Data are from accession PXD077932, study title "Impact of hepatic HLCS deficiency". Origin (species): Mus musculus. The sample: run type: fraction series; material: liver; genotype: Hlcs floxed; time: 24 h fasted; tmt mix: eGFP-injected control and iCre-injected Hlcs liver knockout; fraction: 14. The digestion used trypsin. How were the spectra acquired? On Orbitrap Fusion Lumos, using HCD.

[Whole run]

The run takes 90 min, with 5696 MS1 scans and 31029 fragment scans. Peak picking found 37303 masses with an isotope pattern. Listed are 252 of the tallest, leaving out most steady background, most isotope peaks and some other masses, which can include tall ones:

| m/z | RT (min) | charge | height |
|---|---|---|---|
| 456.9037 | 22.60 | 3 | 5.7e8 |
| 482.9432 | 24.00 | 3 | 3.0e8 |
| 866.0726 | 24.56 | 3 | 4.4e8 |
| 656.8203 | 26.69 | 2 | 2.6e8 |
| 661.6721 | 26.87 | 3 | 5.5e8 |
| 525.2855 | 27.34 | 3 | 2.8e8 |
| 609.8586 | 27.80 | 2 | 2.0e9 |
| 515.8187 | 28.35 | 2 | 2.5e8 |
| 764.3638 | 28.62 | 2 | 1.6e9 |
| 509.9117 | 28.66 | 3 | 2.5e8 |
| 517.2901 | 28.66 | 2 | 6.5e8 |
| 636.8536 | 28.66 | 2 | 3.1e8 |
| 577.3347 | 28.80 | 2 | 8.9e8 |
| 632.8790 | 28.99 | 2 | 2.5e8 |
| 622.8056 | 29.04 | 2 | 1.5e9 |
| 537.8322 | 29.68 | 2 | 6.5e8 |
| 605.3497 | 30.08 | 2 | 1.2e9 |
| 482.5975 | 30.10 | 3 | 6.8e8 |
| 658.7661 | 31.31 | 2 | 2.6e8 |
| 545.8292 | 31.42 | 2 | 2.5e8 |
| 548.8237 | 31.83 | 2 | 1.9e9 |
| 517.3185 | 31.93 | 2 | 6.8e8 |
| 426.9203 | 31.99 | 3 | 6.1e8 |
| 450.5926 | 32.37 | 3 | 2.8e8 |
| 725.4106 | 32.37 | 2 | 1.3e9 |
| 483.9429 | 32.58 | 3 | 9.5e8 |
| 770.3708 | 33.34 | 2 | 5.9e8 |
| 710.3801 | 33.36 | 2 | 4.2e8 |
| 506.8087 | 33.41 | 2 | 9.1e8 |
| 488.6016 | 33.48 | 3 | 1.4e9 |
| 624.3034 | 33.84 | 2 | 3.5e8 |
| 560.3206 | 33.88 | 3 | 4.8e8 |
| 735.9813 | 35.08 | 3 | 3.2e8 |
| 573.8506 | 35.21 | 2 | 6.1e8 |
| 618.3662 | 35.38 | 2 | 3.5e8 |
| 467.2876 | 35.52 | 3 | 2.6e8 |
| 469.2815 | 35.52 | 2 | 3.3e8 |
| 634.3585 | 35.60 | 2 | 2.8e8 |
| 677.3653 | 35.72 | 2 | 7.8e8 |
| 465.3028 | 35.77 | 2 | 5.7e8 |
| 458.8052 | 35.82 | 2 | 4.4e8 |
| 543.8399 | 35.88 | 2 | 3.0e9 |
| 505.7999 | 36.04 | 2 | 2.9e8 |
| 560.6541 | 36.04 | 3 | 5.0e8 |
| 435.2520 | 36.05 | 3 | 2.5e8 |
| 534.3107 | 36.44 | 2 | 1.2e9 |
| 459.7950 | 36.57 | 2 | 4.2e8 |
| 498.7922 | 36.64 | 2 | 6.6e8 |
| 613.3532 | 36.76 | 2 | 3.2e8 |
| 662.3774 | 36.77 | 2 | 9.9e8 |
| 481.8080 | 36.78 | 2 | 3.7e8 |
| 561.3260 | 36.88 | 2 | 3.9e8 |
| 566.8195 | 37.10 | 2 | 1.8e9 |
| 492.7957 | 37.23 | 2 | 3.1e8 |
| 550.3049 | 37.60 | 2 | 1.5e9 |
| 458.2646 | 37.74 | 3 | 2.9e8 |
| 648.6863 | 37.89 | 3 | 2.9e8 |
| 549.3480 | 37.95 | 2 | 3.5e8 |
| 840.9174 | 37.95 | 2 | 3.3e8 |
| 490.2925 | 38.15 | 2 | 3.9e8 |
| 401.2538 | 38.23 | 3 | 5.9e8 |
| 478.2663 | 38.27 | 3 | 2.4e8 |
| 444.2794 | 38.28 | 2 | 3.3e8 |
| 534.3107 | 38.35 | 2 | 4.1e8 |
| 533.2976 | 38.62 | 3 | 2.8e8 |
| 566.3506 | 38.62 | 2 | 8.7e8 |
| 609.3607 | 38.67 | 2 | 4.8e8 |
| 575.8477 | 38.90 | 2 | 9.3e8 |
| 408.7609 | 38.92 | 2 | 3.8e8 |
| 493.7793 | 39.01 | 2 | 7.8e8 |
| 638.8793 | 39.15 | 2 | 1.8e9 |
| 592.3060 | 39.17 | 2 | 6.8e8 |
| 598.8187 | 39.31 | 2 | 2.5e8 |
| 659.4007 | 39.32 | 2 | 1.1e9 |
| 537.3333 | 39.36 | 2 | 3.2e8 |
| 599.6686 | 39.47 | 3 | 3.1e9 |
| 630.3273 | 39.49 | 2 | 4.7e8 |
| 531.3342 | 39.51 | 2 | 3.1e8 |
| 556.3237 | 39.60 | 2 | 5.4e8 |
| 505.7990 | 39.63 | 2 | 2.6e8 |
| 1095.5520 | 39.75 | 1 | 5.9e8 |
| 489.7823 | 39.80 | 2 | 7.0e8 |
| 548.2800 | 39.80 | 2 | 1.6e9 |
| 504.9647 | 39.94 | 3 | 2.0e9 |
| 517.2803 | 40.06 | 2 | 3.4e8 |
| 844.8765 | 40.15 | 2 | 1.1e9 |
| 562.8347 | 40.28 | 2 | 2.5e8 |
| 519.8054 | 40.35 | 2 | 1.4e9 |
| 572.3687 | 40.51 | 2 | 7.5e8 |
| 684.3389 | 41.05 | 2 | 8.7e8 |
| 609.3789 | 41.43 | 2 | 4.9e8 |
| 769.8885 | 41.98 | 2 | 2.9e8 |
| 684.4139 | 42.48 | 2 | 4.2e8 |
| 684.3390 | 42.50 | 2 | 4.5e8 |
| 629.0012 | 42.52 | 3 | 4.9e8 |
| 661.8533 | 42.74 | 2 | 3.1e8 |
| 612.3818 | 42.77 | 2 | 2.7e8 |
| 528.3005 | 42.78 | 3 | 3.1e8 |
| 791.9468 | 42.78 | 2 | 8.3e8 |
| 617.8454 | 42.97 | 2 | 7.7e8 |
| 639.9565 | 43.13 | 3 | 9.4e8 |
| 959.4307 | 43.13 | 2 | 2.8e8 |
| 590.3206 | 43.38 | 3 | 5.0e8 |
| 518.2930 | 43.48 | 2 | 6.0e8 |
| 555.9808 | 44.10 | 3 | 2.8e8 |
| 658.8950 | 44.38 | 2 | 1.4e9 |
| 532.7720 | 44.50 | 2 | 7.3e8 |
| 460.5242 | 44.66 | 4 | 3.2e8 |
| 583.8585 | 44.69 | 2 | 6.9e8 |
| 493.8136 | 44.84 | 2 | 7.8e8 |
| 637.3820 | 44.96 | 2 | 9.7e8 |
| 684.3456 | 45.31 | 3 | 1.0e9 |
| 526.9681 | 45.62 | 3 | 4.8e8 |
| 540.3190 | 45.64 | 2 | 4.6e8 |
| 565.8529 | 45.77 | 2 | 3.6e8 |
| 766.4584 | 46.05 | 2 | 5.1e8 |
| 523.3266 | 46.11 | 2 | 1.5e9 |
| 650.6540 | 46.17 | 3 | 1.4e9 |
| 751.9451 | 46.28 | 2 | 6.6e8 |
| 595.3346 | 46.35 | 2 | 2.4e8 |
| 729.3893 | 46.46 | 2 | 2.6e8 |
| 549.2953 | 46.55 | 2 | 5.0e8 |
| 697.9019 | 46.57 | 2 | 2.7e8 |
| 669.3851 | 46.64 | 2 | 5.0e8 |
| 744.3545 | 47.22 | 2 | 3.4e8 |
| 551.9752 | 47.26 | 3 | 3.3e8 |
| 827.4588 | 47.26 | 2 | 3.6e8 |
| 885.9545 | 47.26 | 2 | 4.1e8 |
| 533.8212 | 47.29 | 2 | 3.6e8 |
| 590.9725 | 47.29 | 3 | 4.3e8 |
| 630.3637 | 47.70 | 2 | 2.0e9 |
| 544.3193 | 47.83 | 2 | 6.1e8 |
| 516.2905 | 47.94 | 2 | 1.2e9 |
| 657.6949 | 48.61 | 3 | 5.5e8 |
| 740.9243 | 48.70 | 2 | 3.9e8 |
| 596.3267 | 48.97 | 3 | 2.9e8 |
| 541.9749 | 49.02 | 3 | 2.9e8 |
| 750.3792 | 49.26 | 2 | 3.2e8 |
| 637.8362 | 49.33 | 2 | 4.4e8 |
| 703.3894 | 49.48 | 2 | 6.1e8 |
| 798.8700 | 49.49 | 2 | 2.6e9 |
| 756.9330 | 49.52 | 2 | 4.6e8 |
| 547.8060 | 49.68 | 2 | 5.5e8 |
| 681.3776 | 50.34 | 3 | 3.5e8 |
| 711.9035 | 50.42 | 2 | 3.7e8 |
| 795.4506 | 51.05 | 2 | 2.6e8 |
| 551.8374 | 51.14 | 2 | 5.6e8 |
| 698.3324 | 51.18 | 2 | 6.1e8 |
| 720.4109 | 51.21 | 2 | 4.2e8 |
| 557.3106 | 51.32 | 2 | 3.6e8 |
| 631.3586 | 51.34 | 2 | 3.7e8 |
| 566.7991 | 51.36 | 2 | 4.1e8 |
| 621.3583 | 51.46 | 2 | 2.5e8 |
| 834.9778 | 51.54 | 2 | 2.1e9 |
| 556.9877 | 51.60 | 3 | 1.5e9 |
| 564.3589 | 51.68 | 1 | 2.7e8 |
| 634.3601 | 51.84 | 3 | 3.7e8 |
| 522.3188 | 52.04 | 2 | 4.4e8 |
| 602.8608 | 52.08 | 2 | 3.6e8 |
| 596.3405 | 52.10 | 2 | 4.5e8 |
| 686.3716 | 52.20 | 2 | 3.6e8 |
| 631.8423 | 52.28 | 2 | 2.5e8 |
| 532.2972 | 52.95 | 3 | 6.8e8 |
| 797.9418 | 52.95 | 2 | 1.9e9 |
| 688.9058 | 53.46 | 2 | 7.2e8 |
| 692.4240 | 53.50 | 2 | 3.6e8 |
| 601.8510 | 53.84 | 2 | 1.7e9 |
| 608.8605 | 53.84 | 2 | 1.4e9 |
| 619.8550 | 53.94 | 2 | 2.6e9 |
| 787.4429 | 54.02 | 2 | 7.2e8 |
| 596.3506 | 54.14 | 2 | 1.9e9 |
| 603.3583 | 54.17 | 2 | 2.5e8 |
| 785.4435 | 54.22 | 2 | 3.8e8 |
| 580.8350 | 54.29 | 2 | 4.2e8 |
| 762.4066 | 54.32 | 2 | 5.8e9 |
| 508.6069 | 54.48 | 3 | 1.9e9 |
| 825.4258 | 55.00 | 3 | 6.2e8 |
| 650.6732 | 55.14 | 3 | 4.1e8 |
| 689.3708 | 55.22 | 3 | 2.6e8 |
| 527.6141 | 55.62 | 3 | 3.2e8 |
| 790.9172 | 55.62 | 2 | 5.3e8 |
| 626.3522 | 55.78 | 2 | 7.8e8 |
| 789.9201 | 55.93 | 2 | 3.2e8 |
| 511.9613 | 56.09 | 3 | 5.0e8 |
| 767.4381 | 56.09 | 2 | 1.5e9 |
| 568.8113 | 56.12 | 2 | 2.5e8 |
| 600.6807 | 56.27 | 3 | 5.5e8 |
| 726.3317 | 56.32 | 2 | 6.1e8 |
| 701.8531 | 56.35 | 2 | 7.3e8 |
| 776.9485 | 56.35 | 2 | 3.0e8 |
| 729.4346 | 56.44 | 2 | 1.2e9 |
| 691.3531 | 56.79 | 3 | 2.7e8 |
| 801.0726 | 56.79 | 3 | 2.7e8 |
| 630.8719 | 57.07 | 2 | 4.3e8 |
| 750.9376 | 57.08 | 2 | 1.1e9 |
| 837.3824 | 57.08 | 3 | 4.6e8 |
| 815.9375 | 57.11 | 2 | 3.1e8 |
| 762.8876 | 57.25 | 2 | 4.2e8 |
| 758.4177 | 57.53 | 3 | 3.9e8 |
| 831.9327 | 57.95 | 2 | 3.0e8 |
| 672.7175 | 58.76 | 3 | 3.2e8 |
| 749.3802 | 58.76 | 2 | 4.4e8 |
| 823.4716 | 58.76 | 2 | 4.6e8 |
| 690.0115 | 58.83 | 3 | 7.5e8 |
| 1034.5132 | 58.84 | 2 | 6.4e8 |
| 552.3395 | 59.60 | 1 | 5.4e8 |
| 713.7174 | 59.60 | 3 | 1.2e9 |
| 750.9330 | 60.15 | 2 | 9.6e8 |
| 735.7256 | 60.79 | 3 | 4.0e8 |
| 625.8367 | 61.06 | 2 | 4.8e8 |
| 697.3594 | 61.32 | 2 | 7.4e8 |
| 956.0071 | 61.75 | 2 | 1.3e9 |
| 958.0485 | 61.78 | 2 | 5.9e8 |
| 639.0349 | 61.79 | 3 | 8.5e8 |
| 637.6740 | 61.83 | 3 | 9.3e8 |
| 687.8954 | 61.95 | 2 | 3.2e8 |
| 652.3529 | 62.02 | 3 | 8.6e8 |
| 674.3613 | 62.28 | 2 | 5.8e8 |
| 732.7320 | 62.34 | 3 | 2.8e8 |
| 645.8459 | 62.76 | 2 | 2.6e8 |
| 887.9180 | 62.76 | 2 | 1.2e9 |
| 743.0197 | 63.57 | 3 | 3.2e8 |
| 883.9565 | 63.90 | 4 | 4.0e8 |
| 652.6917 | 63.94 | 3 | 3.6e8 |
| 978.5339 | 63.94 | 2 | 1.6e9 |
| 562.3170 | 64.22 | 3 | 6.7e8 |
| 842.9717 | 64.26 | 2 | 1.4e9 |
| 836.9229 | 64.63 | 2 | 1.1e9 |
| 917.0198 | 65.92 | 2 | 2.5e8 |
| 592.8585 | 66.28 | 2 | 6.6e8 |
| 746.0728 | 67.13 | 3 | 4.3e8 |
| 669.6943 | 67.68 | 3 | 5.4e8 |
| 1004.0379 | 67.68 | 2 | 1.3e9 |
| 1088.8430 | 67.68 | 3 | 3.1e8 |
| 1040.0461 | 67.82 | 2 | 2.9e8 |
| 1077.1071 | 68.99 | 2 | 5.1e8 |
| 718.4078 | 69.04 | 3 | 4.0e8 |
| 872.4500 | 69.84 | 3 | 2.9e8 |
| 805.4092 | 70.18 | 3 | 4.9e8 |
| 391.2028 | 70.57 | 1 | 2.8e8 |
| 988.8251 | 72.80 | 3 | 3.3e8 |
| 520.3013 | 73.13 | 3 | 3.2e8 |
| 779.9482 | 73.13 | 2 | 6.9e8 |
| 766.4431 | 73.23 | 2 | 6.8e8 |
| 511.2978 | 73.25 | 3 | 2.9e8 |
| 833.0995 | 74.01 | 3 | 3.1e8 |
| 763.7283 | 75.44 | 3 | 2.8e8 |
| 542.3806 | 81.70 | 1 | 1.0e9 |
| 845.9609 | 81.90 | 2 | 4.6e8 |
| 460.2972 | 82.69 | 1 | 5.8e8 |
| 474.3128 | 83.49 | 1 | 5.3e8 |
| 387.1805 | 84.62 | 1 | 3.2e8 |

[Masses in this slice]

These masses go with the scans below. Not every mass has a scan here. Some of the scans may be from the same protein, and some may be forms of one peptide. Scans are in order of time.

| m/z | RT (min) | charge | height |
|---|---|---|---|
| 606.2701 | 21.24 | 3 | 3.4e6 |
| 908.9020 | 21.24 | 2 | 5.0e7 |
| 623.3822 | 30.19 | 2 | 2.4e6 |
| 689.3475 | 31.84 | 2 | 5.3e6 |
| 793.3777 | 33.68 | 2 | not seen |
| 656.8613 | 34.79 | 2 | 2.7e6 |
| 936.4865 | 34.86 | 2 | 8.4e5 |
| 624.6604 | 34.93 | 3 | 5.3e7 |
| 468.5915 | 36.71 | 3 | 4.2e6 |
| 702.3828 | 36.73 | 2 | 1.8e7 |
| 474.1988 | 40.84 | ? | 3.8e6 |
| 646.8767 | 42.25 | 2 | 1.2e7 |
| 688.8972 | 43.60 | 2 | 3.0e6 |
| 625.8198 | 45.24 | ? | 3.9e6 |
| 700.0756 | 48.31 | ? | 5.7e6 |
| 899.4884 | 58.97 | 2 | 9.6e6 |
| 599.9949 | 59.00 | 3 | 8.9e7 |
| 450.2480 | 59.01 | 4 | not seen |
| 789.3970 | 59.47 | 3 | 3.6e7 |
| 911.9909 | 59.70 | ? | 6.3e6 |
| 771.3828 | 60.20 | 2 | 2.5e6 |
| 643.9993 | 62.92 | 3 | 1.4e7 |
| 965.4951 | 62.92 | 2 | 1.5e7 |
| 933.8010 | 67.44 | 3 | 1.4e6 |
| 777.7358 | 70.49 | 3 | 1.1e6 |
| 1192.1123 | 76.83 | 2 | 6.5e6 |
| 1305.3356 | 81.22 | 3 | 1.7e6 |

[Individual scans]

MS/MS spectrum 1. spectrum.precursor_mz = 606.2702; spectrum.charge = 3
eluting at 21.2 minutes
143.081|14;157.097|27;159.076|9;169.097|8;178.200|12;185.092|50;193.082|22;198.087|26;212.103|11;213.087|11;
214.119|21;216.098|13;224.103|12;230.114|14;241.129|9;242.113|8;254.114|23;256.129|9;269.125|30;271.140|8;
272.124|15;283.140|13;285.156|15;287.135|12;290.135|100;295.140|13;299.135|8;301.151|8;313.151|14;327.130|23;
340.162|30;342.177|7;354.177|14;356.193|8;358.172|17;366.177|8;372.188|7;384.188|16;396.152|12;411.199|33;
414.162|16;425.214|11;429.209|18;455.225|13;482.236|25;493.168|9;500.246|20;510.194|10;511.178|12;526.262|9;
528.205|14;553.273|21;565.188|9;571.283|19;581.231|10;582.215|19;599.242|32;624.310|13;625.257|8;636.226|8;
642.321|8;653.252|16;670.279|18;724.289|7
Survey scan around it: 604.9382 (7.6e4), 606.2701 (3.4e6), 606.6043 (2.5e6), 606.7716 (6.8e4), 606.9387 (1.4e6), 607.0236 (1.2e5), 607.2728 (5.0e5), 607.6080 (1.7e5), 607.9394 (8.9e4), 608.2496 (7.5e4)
Assignments: {"int AA": 143.081, "int PS-CO": 157.097, "int AS": 159.076, "int AP": 169.097, "int PS": 185.092, "y2": 193.082, "b3-H2O": 198.087, "int ASA-H2O": 212.103, "int PD": 213.087, "int AAA": 214.119, "b3": 216.098, "int ASA": 230.114, "b4-H2O": 269.125, "y3-H2O": 272.124, "int AAAA": 285.156, "b4": 287.135, "y3": 290.135, "int ASAA": 301.151, "int PDN": 327.130, "b5-H2O": 340.162, "b5": 358.172, "b6-H2O": 411.199, "int PDNS": 414.162, "b6": 429.209, "b7-H2O": 482.236, "b7": 500.246, "int PDNSN": 528.205, "b8-H2O": 553.273, "b8": 571.283, "int PDNSNA": 599.242, "b9-H2O": 624.310, "b9": 642.321}
Ranking:
1. GASAAAAAAPDNSNAASEPSS	fairly high, 90%

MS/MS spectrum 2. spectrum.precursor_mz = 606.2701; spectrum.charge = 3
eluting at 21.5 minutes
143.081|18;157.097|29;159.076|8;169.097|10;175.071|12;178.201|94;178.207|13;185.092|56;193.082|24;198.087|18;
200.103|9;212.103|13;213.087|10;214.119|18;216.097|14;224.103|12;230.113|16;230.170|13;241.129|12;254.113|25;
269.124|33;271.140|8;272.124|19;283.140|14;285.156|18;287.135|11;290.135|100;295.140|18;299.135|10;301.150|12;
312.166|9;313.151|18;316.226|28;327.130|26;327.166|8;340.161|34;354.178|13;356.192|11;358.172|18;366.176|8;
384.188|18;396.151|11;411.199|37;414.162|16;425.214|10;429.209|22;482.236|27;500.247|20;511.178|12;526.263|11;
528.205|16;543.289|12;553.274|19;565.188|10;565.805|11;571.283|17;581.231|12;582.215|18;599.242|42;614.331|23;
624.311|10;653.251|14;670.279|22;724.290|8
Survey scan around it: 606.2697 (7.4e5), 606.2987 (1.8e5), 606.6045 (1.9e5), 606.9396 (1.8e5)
Same precursor as scan 1 and at about the same time. The peaks in common include that scan's b3, b4, b5, b6, b7, b8, y2 and y3.
Assignments: {"y2-H2O": 175.071, "y2": 193.082, "b3-H2O": 198.087, "int ASA-H2O": 212.103, "int AAA": 214.119, "b3": 216.097, "int ASA": 230.113, "b4-H2O": 269.124, "y3-H2O": 272.124, "int AAAA": 285.156, "b4": 287.135, "y3": 290.135, "int ASAA": 301.150, "int PDN": 327.130, "b5-H2O": 340.161, "b5": 358.172, "b6-H2O": 411.199, "int PDNS": 414.162, "b6": 429.209, "b7-H2O": 482.236, "b7": 500.247, "int PDNSN": 528.205, "a8": 543.289, "b8-H2O": 553.274, "b8": 571.283, "int PDNSNA": 599.242, "b9-H2O": 624.311}
Ranking:
1. GASAAAAAAPDNSNAASEPSS	fairly high, 90%

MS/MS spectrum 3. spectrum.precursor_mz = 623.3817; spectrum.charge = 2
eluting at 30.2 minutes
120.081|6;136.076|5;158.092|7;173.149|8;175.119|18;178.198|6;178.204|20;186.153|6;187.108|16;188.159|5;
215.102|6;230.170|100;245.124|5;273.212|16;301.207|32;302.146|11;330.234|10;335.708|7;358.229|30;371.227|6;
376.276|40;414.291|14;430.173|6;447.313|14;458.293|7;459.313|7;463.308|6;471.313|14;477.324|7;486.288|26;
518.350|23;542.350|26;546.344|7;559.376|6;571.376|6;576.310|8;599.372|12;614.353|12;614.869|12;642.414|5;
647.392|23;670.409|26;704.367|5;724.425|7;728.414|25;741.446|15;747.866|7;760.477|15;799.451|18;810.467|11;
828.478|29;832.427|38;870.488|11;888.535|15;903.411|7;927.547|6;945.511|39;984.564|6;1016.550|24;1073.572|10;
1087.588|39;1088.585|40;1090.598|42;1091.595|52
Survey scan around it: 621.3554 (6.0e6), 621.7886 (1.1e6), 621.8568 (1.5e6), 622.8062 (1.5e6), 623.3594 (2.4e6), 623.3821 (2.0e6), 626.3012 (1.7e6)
Assignments: {"whole tag": 230.170, "a1": 330.234, "b1": 358.229, "y1": 376.276, "y2": 447.313, "a2": 458.293, "b2": 486.288, "y3": 518.350, "a3": 571.376, "b3": 599.372, "parent-NH3(2+)": 614.869, "y4": 647.392, "b4": 728.414, "y5": 760.477, "b5": 799.451, "b6": 870.488, "y6": 888.535}
Ranking:
1. [+229.1629]-QQIEAAK[+229.1629]	high, 99%

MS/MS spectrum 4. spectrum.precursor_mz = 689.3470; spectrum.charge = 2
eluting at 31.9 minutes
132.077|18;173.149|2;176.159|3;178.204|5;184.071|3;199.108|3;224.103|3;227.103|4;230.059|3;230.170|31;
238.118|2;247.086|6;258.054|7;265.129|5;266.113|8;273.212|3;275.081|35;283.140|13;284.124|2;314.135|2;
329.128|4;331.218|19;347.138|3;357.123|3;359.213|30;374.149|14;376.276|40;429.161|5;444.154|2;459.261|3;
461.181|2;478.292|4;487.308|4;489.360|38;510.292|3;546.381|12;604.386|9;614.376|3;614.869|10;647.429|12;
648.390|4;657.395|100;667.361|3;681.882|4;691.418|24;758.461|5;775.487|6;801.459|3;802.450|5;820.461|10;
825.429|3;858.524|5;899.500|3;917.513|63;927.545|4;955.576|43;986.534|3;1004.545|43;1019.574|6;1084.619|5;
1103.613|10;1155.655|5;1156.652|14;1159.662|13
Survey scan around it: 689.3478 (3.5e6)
Assignments: {"int PE-CO": 199.108, "int PE": 227.103, "whole tag": 230.170, "a2": 247.086, "b2-NH3": 258.054, "b2": 275.081, "int SPE": 314.135, "int C[+57.0215]VS-H2O": 329.128, "int C[+57.0215]VS": 347.138, "b3-NH3": 357.123, "b3": 374.149, "y1": 376.276, "int PESD": 429.161, "b4-NH3": 444.154, "y6(2+)": 459.261, "b4": 461.181, "y2": 489.360, "y3": 604.386, "y4": 691.418, "y5-H2O": 802.450, "y5": 820.461, "y6-H2O": 899.500, "y6": 917.513, "y7-H2O": 986.534, "y7": 1004.545, "y8": 1103.613}
Ranking:
1. NC[+57.0215]VSPESDIK[+229.1629]	high, 99%

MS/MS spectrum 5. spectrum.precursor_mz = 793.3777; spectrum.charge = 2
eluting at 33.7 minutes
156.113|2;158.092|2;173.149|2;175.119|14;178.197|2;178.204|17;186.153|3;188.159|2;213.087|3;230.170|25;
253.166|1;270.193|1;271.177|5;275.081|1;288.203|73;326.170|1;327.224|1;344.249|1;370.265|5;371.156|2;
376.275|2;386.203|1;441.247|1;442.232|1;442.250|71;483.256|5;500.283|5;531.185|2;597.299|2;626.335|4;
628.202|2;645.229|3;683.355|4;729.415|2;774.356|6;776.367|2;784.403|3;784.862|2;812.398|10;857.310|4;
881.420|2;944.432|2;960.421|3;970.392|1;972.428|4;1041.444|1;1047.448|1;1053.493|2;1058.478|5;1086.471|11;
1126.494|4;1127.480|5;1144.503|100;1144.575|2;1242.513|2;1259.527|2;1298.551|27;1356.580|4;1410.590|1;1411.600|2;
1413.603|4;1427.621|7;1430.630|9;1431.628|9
Assignments: -
Ranking: no peptide assigned

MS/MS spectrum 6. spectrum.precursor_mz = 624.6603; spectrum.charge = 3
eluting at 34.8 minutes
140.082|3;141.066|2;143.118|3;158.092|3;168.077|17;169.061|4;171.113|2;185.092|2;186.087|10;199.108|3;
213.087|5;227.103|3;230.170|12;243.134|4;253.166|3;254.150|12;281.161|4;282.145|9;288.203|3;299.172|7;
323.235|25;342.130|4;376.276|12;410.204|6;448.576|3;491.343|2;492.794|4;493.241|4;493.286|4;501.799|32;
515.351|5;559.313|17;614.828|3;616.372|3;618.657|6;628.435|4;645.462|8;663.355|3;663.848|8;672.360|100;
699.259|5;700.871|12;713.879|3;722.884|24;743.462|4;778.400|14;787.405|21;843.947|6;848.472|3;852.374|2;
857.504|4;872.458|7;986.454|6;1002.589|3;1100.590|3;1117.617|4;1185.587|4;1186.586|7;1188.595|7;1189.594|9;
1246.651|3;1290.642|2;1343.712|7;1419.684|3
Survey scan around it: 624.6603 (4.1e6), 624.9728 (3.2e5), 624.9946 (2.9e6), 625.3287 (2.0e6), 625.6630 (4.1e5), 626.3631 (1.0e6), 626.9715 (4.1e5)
Assignments: {"int GI-CO": 143.118, "a2": 158.092, "b2-H2O": 168.077, "b2-NH3": 169.061, "int GI": 171.113, "b2": 186.087, "int TP": 199.108, "int PE": 227.103, "whole tag": 230.170, "int IE": 243.134, "b3-H2O": 281.161, "b3-NH3": 282.145, "b3": 299.172, "y3(2+)": 323.235, "int PED": 342.130, "y1": 376.276, "b4-H2O": 410.204, "y6-H2O(2+)": 492.794, "y6-NH3(2+)": 493.286, "y6(2+)": 501.799, "y2-NH3": 515.351, "y7(2+)": 559.313, "y8-H2O(2+)": 614.828, "parent-H2O(3+)": 618.657, "y3-NH3": 628.435, "y3": 645.462, "y9-H2O(2+)": 663.355, "y9-NH3(2+)": 663.848, "y9(2+)": 672.360, "int PEDQND": 699.259, "y10-H2O(2+)": 713.879, "y10(2+)": 722.884, "y4-NH3": 743.462, "y11-H2O(2+)": 778.400, "y11(2+)": 787.405, "y12(2+)": 843.947, "b8-H2O": 852.374, "y5-NH3": 857.504, "y13(2+)": 872.458, "y6": 1002.589, "y7-NH3": 1100.590, "y7": 1117.617, "y8": 1246.651, "y9": 1343.712}
Ranking:
1. QGIETPEDQNDLRK[+229.1629]	high, 99%

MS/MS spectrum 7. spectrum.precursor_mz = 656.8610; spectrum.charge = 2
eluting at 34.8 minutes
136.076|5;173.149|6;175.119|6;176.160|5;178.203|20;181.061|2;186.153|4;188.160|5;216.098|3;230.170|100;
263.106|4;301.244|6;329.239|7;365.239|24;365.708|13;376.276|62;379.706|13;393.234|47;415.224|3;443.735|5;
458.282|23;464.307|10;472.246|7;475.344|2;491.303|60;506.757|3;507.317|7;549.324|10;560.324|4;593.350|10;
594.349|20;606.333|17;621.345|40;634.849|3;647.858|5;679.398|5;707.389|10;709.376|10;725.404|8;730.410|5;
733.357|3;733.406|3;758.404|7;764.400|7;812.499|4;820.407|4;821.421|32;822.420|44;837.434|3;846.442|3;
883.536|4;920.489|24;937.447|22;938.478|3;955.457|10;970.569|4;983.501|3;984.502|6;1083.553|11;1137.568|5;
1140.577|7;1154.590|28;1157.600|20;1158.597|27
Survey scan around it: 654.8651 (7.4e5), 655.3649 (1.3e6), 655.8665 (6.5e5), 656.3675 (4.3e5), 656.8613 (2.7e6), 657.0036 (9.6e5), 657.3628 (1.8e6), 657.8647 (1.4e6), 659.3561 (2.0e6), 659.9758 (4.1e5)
Assignments: {"immonium Y": 136.076, "int GGT": 216.098, "whole tag": 230.170, "a1": 365.239, "y1": 376.276, "b1": 393.234, "a2": 464.307, "y2": 491.303, "b3": 549.324, "parent-H2O(2+)": 647.858, "a5": 679.398, "b5": 707.389, "y5": 764.400, "y6": 821.421, "b6": 822.420, "y7": 920.489, "b7": 937.447}
Ranking:
1. [+229.1629]-YVGGTN[+0.9840]DK[+229.1629]	high, 99%

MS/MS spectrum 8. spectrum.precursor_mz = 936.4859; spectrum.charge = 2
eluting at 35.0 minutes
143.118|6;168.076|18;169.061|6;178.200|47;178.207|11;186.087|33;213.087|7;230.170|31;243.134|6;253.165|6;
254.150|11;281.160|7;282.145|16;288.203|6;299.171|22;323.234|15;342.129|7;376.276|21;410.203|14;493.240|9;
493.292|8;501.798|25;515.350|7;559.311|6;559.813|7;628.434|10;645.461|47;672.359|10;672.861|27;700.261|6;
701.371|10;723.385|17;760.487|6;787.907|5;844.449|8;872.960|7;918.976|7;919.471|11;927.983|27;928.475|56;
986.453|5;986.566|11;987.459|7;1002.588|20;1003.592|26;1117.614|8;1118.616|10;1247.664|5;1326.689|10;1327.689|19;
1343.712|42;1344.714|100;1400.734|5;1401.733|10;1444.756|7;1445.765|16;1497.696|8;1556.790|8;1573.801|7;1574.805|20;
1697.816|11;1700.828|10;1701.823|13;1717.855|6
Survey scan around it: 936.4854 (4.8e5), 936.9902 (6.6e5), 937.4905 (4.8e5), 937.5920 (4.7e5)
The same neutral mass as scan 6, in a different charge state and at about the same time. Recurring here: that scan's b3, y1, y3, y6, y7, y7(2+), y9 and y9(2+).
Assignments: {"b2-H2O": 168.076, "b2-NH3": 169.061, "b2": 186.087, "whole tag": 230.170, "b3-H2O": 281.160, "b3-NH3": 282.145, "b3": 299.171, "int PED": 342.129, "y1": 376.276, "b4-H2O": 410.203, "y2-NH3": 515.350, "y7(2+)": 559.311, "y7(2+) 13C": 559.813, "y3-NH3": 628.434, "y3": 645.461, "y9(2+)": 672.359, "y4": 760.487, "y6": 1002.588, "y7": 1117.614, "y7 13C": 1118.616, "y9-NH3": 1326.689, "y9": 1343.712, "y10": 1444.756, "y11": 1573.801}
Ranking:
1. QGIETPEDQNDLRK[+229.1629]	high, 99%

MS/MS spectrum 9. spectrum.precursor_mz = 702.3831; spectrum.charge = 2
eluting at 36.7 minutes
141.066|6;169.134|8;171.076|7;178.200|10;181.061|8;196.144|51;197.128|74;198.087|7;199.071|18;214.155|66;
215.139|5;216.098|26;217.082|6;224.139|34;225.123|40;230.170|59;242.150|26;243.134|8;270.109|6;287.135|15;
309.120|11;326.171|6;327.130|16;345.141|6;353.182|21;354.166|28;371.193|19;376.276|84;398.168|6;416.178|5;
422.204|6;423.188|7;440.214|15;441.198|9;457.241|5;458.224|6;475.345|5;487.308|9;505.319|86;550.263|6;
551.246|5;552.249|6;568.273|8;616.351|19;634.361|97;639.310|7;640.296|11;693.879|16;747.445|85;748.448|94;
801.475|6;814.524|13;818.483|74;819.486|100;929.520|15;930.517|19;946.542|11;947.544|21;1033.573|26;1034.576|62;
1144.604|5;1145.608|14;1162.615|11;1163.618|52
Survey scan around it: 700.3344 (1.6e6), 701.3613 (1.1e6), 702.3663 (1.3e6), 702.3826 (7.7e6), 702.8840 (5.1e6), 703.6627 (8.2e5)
Assignments: {"int SQ-H2O": 198.087, "int ES-H2O": 199.071, "a2": 214.155, "int LE-CO": 215.139, "int SQ": 216.098, "int ES": 217.082, "b2-H2O": 224.139, "b2-NH3": 225.123, "whole tag": 230.170, "b2": 242.150, "int LE": 243.134, "int SQA": 287.135, "int ESQ-H2O": 327.130, "int ESQ": 345.141, "b3-H2O": 353.182, "b3-NH3": 354.166, "b3": 371.193, "y1": 376.276, "int ESQA": 416.178, "b4-H2O": 440.214, "b4-NH3": 441.198, "b4": 458.224, "y2-H2O": 487.308, "y2": 505.319, "b5-H2O": 568.273, "y3-H2O": 616.351, "y3": 634.361, "b6-H2O": 639.310, "b6-NH3": 640.296, "y4": 747.445, "y5": 818.483, "y6-NH3": 929.520, "y6": 946.542, "y7": 1033.573, "y8-H2O": 1144.604, "y8": 1162.615}
Ranking:
1. QLESQALEEK[+229.1629]	high, 99%

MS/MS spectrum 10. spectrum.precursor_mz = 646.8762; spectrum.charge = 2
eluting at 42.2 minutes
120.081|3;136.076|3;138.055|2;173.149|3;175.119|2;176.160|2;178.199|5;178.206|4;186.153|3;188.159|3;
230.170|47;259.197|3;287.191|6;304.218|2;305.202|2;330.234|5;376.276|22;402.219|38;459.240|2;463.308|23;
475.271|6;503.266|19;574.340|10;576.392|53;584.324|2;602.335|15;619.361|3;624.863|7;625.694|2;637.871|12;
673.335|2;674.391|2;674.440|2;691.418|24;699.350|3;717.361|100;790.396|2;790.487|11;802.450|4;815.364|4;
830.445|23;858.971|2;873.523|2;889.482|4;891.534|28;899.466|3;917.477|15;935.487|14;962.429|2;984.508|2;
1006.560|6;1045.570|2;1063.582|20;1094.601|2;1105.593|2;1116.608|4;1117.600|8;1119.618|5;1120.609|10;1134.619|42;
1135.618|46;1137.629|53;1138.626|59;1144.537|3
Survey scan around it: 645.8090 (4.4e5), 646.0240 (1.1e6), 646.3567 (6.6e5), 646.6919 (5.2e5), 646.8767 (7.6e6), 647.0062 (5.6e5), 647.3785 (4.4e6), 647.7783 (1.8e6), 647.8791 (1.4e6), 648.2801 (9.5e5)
Assignments: {"whole tag": 230.170, "a1": 259.197, "b1": 287.191, "y1": 376.276, "b2": 402.219, "y2": 463.308, "a3": 475.271, "b3": 503.266, "a4": 574.340, "y3": 576.392, "b4-H2O": 584.324, "b4": 602.335, "parent-H2O(2+)": 637.871, "y4-NH3": 674.391, "y4": 691.418, "b5-H2O": 699.350, "b5": 717.361, "y5": 790.487, "a6": 802.450, "b6": 830.445, "y6-H2O": 873.523, "a7": 889.482, "y6": 891.534, "b7-H2O": 899.466, "b7": 917.477, "y7": 1006.560}
Ranking:
1. [+229.1629]-GDTVDLSK[+229.1629]	high, 99%

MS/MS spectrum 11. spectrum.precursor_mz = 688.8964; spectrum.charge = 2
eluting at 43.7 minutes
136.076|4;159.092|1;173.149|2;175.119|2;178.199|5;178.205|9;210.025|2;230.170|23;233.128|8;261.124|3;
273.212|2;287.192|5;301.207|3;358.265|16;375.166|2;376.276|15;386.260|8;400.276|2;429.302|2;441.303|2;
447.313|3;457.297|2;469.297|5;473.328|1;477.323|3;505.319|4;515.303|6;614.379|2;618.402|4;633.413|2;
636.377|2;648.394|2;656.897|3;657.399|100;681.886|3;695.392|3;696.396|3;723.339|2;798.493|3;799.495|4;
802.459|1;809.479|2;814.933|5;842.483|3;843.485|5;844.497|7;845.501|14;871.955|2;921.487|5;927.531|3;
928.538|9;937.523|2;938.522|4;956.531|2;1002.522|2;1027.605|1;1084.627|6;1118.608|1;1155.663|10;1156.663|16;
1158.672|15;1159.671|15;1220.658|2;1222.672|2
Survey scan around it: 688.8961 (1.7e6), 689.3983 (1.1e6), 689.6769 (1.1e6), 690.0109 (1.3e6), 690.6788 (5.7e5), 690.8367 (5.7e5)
Assignments: {"whole tag": 230.170, "b1": 287.192, "a2": 358.265, "y1": 376.276, "b2": 386.260, "b3-CH4SO": 469.297, "y2": 505.319, "y3": 618.402, "parent-CH4SO(2+)": 656.897, "b5-CH4SO": 695.392, "y5": 844.497, "y6-CH4SO": 927.531, "b7-CH4SO": 937.523}
Ranking:
1. [+229.1629]-GVM[+15.9949]PELEK[+229.1629]	fairly high, 90%

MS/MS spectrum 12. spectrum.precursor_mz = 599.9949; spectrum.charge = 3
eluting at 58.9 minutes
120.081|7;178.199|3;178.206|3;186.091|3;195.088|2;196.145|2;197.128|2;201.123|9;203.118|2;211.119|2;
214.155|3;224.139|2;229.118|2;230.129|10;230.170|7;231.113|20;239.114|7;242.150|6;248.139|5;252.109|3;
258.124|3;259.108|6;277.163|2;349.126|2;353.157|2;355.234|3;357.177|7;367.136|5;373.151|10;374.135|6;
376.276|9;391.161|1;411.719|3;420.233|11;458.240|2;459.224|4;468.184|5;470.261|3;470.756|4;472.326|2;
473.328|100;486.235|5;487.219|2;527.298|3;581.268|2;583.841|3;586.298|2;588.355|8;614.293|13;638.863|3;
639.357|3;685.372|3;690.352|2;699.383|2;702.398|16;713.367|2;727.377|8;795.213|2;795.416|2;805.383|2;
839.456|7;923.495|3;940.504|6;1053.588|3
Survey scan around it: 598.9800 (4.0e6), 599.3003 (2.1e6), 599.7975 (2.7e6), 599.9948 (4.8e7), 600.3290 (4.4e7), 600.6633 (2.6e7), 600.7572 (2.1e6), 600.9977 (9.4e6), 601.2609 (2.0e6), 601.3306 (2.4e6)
Assignments: {"immonium F": 120.081, "int DI-CO": 201.123, "int TH-CO": 211.119, "int IQ-CO": 214.155, "int DI": 229.118, "whole tag": 230.170, "int TH": 239.114, "int IQ": 242.150, "a2": 248.139, "int HN": 252.109, "b2-H2O": 258.124, "b2-NH3": 259.108, "int THN": 353.157, "int IQL": 355.234, "int DIQ": 357.177, "int HND": 367.136, "b3-H2O": 373.151, "b3-NH3": 374.135, "y1": 376.276, "b3": 391.161, "y5-NH3(2+)": 411.719, "y5(2+)": 420.233, "int THND": 468.184, "int DIQL": 470.261, "y6(2+)": 470.756, "y2": 473.328, "b4-H2O": 486.235, "b4-NH3": 487.219, "y7(2+)": 527.298, "y8(2+)": 583.841, "y3": 588.355, "b5-H2O": 614.293, "y9-H2O(2+)": 638.863, "y9-NH3(2+)": 639.357, "y4-NH3": 685.372, "y4": 702.398, "b6-H2O": 727.377, "y5": 839.456, "y6": 940.504, "y7": 1053.588}
Ranking:
1. QFDIQLLTHNDPK[+229.1629]	high, 99%

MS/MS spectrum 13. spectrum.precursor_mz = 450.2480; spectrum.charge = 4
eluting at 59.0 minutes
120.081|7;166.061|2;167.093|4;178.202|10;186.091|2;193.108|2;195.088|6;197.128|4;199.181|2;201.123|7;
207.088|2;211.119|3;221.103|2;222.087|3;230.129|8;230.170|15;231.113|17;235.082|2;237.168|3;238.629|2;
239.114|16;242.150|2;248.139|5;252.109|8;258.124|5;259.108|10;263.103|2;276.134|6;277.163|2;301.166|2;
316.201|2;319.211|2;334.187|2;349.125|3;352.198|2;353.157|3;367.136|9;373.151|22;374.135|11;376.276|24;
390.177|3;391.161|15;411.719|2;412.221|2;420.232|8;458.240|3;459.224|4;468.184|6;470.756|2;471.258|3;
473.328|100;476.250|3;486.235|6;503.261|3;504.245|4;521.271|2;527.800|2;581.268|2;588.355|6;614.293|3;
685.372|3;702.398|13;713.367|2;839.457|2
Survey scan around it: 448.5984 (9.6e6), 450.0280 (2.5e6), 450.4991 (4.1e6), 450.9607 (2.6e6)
Same neutral mass as scan 12, in a different charge state and at about the same time. The peaks in common include that scan's b3, y1, y2, y3, y4, y5, y5(2+) and y6(2+).
Assignments: {"immonium F": 120.081, "int TH-CO": 211.119, "int TH-H2O": 221.103, "whole tag": 230.170, "y2(2+)": 237.168, "int TH": 239.114, "int IQ": 242.150, "a2": 248.139, "int HN": 252.109, "b2-H2O": 258.124, "b2-NH3": 259.108, "int FD": 263.103, "b2": 276.134, "int LTH-H2O": 334.187, "int LTH": 352.198, "int THN": 353.157, "int HND": 367.136, "b3-H2O": 373.151, "b3-NH3": 374.135, "y1": 376.276, "b3": 391.161, "y5-NH3(2+)": 411.719, "y5(2+)": 420.232, "int THND": 468.184, "y6(2+)": 470.756, "y2": 473.328, "a4": 476.250, "b4-H2O": 486.235, "b4": 504.245, "y3": 588.355, "b5-H2O": 614.293, "y4-NH3": 685.372, "y4": 702.398, "y5": 839.457}
Ranking:
1. QFDIQLLTHNDPK[+229.1629]	high, 99%

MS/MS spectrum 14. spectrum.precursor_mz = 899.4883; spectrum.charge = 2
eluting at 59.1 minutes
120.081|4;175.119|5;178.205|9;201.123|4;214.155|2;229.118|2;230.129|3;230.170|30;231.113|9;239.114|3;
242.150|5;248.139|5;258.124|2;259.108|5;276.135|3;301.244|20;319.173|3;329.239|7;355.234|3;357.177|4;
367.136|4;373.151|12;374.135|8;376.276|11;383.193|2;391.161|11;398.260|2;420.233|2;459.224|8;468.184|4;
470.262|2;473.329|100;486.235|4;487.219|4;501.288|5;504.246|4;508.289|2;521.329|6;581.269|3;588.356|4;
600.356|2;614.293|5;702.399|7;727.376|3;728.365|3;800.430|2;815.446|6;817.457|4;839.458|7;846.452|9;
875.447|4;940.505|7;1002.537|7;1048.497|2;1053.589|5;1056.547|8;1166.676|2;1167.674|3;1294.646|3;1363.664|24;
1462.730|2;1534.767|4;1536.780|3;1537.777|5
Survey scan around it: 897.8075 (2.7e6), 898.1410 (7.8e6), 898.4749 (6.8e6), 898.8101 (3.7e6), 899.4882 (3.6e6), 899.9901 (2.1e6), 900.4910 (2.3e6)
Same neutral mass as scan 12, at another charge and at about the same time. The peaks in common include scan 12's b3, y1, y2, y3, y4, y5, y6 and y7.
Assignments: {"immonium F": 120.081, "int DI-CO": 201.123, "int IQ-CO": 214.155, "int DI": 229.118, "whole tag": 230.170, "int TH": 239.114, "int IQ": 242.150, "a2": 248.139, "b2-H2O": 258.124, "b2-NH3": 259.108, "b2": 276.135, "int IQL": 355.234, "int DIQ": 357.177, "int HND": 367.136, "b3-H2O": 373.151, "b3-NH3": 374.135, "y1": 376.276, "b3": 391.161, "int THND": 468.184, "int DIQL": 470.262, "y2": 473.329, "b4-H2O": 486.235, "b4-NH3": 487.219, "b4": 504.246, "y3": 588.356, "b5-H2O": 614.293, "y4": 702.399, "b6-H2O": 727.376, "b6-NH3": 728.365, "y5": 839.458, "y6": 940.505, "y7": 1053.589, "y8": 1166.676}
Ranking:
1. QFDIQLLTHNDPK[+229.1629]	high, 99%

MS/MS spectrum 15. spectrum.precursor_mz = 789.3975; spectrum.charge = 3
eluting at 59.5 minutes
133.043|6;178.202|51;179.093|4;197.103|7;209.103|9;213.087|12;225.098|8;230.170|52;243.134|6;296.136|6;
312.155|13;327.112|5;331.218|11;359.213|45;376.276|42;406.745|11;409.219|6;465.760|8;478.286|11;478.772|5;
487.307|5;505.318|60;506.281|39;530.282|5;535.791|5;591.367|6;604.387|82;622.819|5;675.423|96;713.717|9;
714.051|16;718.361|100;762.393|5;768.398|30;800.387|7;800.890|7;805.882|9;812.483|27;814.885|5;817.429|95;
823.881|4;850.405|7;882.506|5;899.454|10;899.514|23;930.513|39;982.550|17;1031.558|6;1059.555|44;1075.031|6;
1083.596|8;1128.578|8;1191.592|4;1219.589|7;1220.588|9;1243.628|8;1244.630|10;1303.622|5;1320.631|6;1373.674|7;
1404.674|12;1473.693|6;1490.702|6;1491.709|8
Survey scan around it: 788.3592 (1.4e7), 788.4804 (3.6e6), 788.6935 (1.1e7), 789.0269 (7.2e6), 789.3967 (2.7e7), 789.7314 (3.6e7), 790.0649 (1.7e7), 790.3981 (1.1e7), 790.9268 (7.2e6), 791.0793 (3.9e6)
Assignments: {"immonium C(cam)": 133.043, "int SH-CO": 197.103, "int HA": 209.103, "int PD": 213.087, "int SH": 225.098, "whole tag": 230.170, "int LE": 243.134, "int SHA": 296.136, "int PDV": 312.155, "a1": 331.218, "b1": 359.213, "y1": 376.276, "y5(2+)": 406.745, "a2": 478.286, "y2-H2O": 487.307, "y2": 505.318, "b2": 506.281, "y3": 604.387, "y4": 675.423, "b4": 718.361, "y5": 812.483, "b5": 817.429, "y6": 899.514, "b6": 930.513, "y7-CH4SO": 982.550, "a7": 1031.558, "b7": 1059.555, "y8-CH4SO": 1083.596, "a8": 1191.592, "b8": 1219.589, "b8 13C": 1220.588, "y9-CH4SO": 1243.628, "y9-CH4SO 13C": 1244.630, "b9": 1320.631, "b11-CH4SO": 1490.702, "b11-CH4SO 13C": 1491.709}
Ranking:
1. [+229.1629]-EFPDVLEC[+57.0215]TM[+15.9949]SHAVEK[+229.1629]	high, 99%

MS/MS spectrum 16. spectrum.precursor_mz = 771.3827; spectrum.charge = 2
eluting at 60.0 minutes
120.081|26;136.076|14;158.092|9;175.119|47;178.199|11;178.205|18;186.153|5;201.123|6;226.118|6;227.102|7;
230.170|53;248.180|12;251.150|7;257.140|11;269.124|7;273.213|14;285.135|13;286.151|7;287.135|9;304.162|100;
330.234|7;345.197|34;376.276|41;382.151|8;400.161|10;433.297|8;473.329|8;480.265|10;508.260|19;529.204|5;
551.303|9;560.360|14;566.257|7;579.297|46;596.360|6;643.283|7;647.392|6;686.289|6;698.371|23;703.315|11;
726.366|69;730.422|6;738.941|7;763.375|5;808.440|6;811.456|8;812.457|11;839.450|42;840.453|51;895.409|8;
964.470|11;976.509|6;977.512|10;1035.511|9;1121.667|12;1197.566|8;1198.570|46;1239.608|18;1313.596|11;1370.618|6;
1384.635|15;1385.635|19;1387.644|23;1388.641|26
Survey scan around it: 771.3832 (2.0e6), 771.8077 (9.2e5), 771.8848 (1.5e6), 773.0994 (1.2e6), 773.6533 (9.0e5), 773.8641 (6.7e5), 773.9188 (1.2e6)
Assignments: {"immonium F": 120.081, "immonium Y": 136.076, "y1-NH3": 158.092, "y1": 175.119, "whole tag": 230.170, "int IH": 251.150, "int HF-CO": 257.140, "int HF": 285.135, "y2-H2O": 286.151, "y2-NH3": 287.135, "y2": 304.162, "b1": 345.197, "int HFD": 400.161, "a2": 480.265, "b2": 508.260, "int HFDE": 529.204, "a3": 551.303, "y4": 566.257, "b3": 579.297, "y5-NH3": 686.289, "a4": 698.371, "y5": 703.315, "b4": 726.366, "a5": 811.456, "b5": 839.450, "b6": 976.509, "y9": 1197.566}
Ranking:
1. [+229.1629]-DYAFIHFDER	high, 99%

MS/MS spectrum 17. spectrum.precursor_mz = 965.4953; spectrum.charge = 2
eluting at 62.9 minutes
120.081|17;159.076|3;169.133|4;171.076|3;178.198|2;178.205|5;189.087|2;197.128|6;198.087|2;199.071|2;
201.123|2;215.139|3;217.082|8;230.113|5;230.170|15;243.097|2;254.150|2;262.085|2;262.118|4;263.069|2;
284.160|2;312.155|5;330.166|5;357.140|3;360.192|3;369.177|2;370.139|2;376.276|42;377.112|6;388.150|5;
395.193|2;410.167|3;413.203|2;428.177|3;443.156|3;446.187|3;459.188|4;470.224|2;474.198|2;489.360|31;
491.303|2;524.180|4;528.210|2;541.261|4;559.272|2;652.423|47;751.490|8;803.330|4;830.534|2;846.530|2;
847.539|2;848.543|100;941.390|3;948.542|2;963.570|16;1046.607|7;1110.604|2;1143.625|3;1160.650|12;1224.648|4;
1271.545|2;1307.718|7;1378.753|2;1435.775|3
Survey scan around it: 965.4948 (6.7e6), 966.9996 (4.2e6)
Assignments: {"immonium F": 120.081, "int TG": 159.076, "int PV-CO": 169.133, "a2": 189.087, "int PV": 197.128, "b2-H2O": 199.071, "int LT": 215.139, "b2": 217.082, "int TGA": 230.113, "whole tag": 230.170, "int NM[+15.9949]": 262.085, "int FN": 262.118, "int M[+15.9949]D": 263.069, "b3-H2O": 312.155, "b3": 330.166, "int PVY": 360.192, "y1": 376.276, "int NM[+15.9949]D": 377.112, "b4-H2O": 413.203, "int M[+15.9949]DPV": 459.188, "b5-H2O": 470.224, "y2": 489.360, "int FNM[+15.9949]D": 524.180, "b6-H2O": 541.261, "b6": 559.272, "y3": 652.423, "y4": 751.490, "y5": 848.543, "y6": 963.570, "y7-CH4SO": 1046.607, "y7": 1110.604, "y8-CH4SO": 1160.650, "y8": 1224.648, "y9-CH4SO": 1307.718, "y10-CH4SO": 1378.753, "y11-CH4SO": 1435.775}
Ranking:
1. TDLTGAFNM[+15.9949]DPVYLK[+229.1629]	high, 99%

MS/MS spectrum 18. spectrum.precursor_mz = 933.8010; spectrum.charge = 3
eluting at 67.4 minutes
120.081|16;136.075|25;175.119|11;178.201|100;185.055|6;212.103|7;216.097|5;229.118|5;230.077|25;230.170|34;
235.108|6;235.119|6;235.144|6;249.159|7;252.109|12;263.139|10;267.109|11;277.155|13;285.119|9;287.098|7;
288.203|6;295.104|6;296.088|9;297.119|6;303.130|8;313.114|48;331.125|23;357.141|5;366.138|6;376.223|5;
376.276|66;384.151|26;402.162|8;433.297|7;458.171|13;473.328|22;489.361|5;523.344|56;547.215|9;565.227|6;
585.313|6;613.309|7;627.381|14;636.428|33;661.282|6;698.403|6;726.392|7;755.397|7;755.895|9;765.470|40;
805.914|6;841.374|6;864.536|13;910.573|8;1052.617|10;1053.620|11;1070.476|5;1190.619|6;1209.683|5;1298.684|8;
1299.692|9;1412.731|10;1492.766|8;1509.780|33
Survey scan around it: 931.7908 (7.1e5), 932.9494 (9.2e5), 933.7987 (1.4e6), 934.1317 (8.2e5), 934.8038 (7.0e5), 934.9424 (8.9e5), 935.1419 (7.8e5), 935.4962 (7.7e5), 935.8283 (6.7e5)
Assignments: {"immonium F": 120.081, "immonium Y": 136.075, "int PN": 212.103, "int NT": 216.097, "int VE": 229.118, "b2": 230.077, "whole tag": 230.170, "int AY": 235.108, "int HP": 235.119, "int YV-CO": 235.144, "int YL-CO": 249.159, "int NH": 252.109, "int YV": 263.139, "int YL": 277.155, "a3": 303.130, "b3-H2O": 313.114, "b3": 331.125, "int LYV": 376.223, "y1": 376.276, "b4-H2O": 384.151, "b4": 402.162, "int PNMD": 458.171, "y2": 523.344, "b5-H2O": 547.215, "b5": 565.227, "y3": 636.428, "b6-NH3": 661.282, "y11(2+)": 755.397, "y11(2+) 13C": 755.895, "y4": 765.470, "b7": 841.374, "y5": 864.536, "y7": 1052.617, "y7 13C": 1053.620, "y18-H2O(2+)": 1190.619, "y9": 1298.684, "y9 13C": 1299.692, "y10": 1412.731, "y11-NH3": 1492.766, "y11": 1509.780}
Ranking:
1. DNTAYLYVVNHPNMDSTVEIFK[+229.1629]	high, 99%

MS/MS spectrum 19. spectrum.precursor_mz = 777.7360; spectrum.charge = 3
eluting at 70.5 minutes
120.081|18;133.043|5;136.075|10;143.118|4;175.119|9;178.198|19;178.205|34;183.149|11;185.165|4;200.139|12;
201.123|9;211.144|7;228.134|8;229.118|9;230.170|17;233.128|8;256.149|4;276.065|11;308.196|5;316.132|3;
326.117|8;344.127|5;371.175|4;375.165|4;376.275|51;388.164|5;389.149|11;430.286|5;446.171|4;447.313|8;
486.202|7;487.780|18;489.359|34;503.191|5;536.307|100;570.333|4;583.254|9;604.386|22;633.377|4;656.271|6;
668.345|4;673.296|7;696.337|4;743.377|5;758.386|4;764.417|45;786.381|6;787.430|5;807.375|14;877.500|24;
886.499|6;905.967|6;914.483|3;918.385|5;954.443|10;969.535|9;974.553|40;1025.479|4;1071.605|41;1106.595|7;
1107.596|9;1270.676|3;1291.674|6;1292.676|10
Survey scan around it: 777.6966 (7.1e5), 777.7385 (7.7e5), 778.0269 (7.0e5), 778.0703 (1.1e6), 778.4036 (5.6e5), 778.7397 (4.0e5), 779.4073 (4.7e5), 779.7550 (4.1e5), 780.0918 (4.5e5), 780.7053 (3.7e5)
Assignments: {"immonium C(cam)": 133.043, "immonium Y": 136.075, "int PL-CO": 183.149, "a2": 200.139, "int DL-CO": 201.123, "int PL": 211.144, "b2": 228.134, "int DL": 229.118, "whole tag": 230.170, "int C[+57.0215]D": 276.065, "int PPL": 308.196, "int PLC[+57.0215]": 371.175, "y1": 376.275, "b3": 388.164, "int LC[+57.0215]D": 389.149, "int C[+57.0215]DLG": 446.171, "int PLC[+57.0215]D": 486.202, "y6(2+)": 487.780, "y2": 489.359, "b4": 503.191, "y7(2+)": 536.307, "int PPLC[+57.0215]D": 583.254, "y3": 604.386, "b6-NH3": 656.271, "b6": 673.296, "int PPLC[+57.0215]DI": 696.337, "a7": 758.386, "y4": 764.417, "b7": 786.381, "y5": 877.500, "y6": 974.553, "y7": 1071.605}
Ranking:
1. NLC[+57.0215]DLGIVDPYPPLC[+57.0215]DIK[+229.1629]	high, 99%

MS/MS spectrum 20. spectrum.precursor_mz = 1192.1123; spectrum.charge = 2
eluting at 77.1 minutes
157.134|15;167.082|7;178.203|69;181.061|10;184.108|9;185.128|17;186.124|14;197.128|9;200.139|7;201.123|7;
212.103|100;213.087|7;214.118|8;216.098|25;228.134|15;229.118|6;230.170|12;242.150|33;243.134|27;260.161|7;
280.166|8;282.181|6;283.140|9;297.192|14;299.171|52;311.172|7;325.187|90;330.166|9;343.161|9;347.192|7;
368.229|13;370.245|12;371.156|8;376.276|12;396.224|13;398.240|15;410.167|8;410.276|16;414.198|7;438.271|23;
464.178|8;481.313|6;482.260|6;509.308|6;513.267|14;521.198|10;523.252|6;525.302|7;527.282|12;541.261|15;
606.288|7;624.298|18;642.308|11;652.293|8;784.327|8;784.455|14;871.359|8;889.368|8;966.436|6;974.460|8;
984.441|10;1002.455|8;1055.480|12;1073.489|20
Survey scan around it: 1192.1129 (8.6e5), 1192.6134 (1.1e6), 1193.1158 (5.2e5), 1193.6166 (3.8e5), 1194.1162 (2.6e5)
Assignments: -
Ranking: no peptide assigned

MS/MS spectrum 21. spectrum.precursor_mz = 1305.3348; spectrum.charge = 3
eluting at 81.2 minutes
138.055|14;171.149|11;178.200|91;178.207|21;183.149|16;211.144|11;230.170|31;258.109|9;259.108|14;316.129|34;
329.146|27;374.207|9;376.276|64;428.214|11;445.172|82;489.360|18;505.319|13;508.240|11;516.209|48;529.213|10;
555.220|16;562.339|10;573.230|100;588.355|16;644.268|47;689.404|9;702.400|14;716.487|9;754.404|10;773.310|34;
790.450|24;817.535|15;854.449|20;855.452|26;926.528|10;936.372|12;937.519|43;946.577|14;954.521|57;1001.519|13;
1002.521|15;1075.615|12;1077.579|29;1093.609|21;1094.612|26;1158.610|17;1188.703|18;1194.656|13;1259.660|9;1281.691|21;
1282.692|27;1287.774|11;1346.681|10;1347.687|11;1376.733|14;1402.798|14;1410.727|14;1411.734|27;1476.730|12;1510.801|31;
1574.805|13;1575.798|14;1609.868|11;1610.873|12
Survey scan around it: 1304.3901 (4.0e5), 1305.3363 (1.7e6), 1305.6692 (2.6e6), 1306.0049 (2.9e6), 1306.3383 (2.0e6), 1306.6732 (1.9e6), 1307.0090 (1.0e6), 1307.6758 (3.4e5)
Assignments: {"a2": 171.149, "whole tag": 230.170, "y1": 376.276, "b4": 428.214, "y2": 489.360, "b5-NH3": 508.240, "y4": 716.487, "y5": 817.535, "y6": 946.577, "y7": 1075.615, "y8": 1188.703, "y9": 1287.774, "y10": 1402.798}
Ranking:
1. VVDNPIYLSDMGAALTGAESHELQDVLEETNILK[+229.1629]	fairly high, 90%

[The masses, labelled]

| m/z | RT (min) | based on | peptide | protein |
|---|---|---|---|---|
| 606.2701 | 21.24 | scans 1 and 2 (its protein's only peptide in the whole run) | GASAAAAAAPDNSNAASEPSS | Sephs2 (rests on one peptide) |
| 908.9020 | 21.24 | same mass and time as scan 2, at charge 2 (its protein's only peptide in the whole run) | GASAAAAAAPDNSNAASEPSS | Sephs2 (rests on one peptide) |
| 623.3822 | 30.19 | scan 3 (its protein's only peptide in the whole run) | [+229.1629]-QQIEAAK[+229.1629] | Ankmy2 (rests on one peptide) |
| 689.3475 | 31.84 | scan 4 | NC[+57.0215]VSPESDIK[+229.1629] | Slc22a23 |
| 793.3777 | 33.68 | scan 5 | unassigned | - |
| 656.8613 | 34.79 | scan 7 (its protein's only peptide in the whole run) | [+229.1629]-YVGGTN[+0.9840]DK[+229.1629] | Hebp1 (rests on one peptide) |
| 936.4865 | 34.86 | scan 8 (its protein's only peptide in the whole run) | QGIETPEDQNDLRK[+229.1629] | Sf1 (rests on one peptide) |
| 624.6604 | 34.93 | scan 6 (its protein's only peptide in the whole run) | QGIETPEDQNDLRK[+229.1629] | Sf1 (rests on one peptide) |
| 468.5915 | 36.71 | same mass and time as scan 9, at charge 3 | QLESQALEEK[+229.1629] | Metap2 |
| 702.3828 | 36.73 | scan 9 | QLESQALEEK[+229.1629] | Metap2 |
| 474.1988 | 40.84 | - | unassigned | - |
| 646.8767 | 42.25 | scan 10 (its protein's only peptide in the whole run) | [+229.1629]-GDTVDLSK[+229.1629] | Naglu (rests on one peptide) |
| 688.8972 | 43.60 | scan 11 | [+229.1629]-GVM[+15.9949]PELEK[+229.1629] | Slc22a23 |
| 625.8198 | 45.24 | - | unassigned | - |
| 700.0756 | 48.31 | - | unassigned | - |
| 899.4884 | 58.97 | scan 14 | QFDIQLLTHNDPK[+229.1629] | Gclm |
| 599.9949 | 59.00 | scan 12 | QFDIQLLTHNDPK[+229.1629] | Gclm |
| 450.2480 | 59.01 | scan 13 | QFDIQLLTHNDPK[+229.1629] | Gclm |
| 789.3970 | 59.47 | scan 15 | [+229.1629]-EFPDVLEC[+57.0215]TM[+15.9949]SHAVEK[+229.1629] | Gclm |
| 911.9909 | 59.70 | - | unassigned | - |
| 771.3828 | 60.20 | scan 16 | [+229.1629]-DYAFIHFDER | Syncrip |
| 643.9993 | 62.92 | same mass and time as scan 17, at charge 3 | TDLTGAFNM[+15.9949]DPVYLK[+229.1629] | Ddc |
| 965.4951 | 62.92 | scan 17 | TDLTGAFNM[+15.9949]DPVYLK[+229.1629] | Ddc |
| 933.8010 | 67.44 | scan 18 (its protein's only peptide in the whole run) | DNTAYLYVVNHPNMDSTVEIFK[+229.1629] | Pon3 (rests on one peptide) |
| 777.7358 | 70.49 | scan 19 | NLC[+57.0215]DLGIVDPYPPLC[+57.0215]DIK[+229.1629] | Metap2 |
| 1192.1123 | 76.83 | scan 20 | unassigned | - |
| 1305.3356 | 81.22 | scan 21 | VVDNPIYLSDMGAALTGAESHELQDVLEETNILK[+229.1629] | Lonp1 |

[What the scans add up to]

- Scans 4 and 11: 2 peptides of Solute carrier family 22 member 23 (Slc22a23, Q3UHH2). These scans cover residues 385-402 of its 689 residues.
- Scans 9 and 19: 2 peptides of Methionine aminopeptidase 2 (Metap2, O08663). These scans cover residues 70-79 and 434-451 of its 478 residues.
- Scans 12, 13, 14 and 15: 2 peptides of Glutamate--cysteine ligase regulatory subunit (Gclm, O09172). These scans cover residues 65-80 and 206-218 of its 274 residues.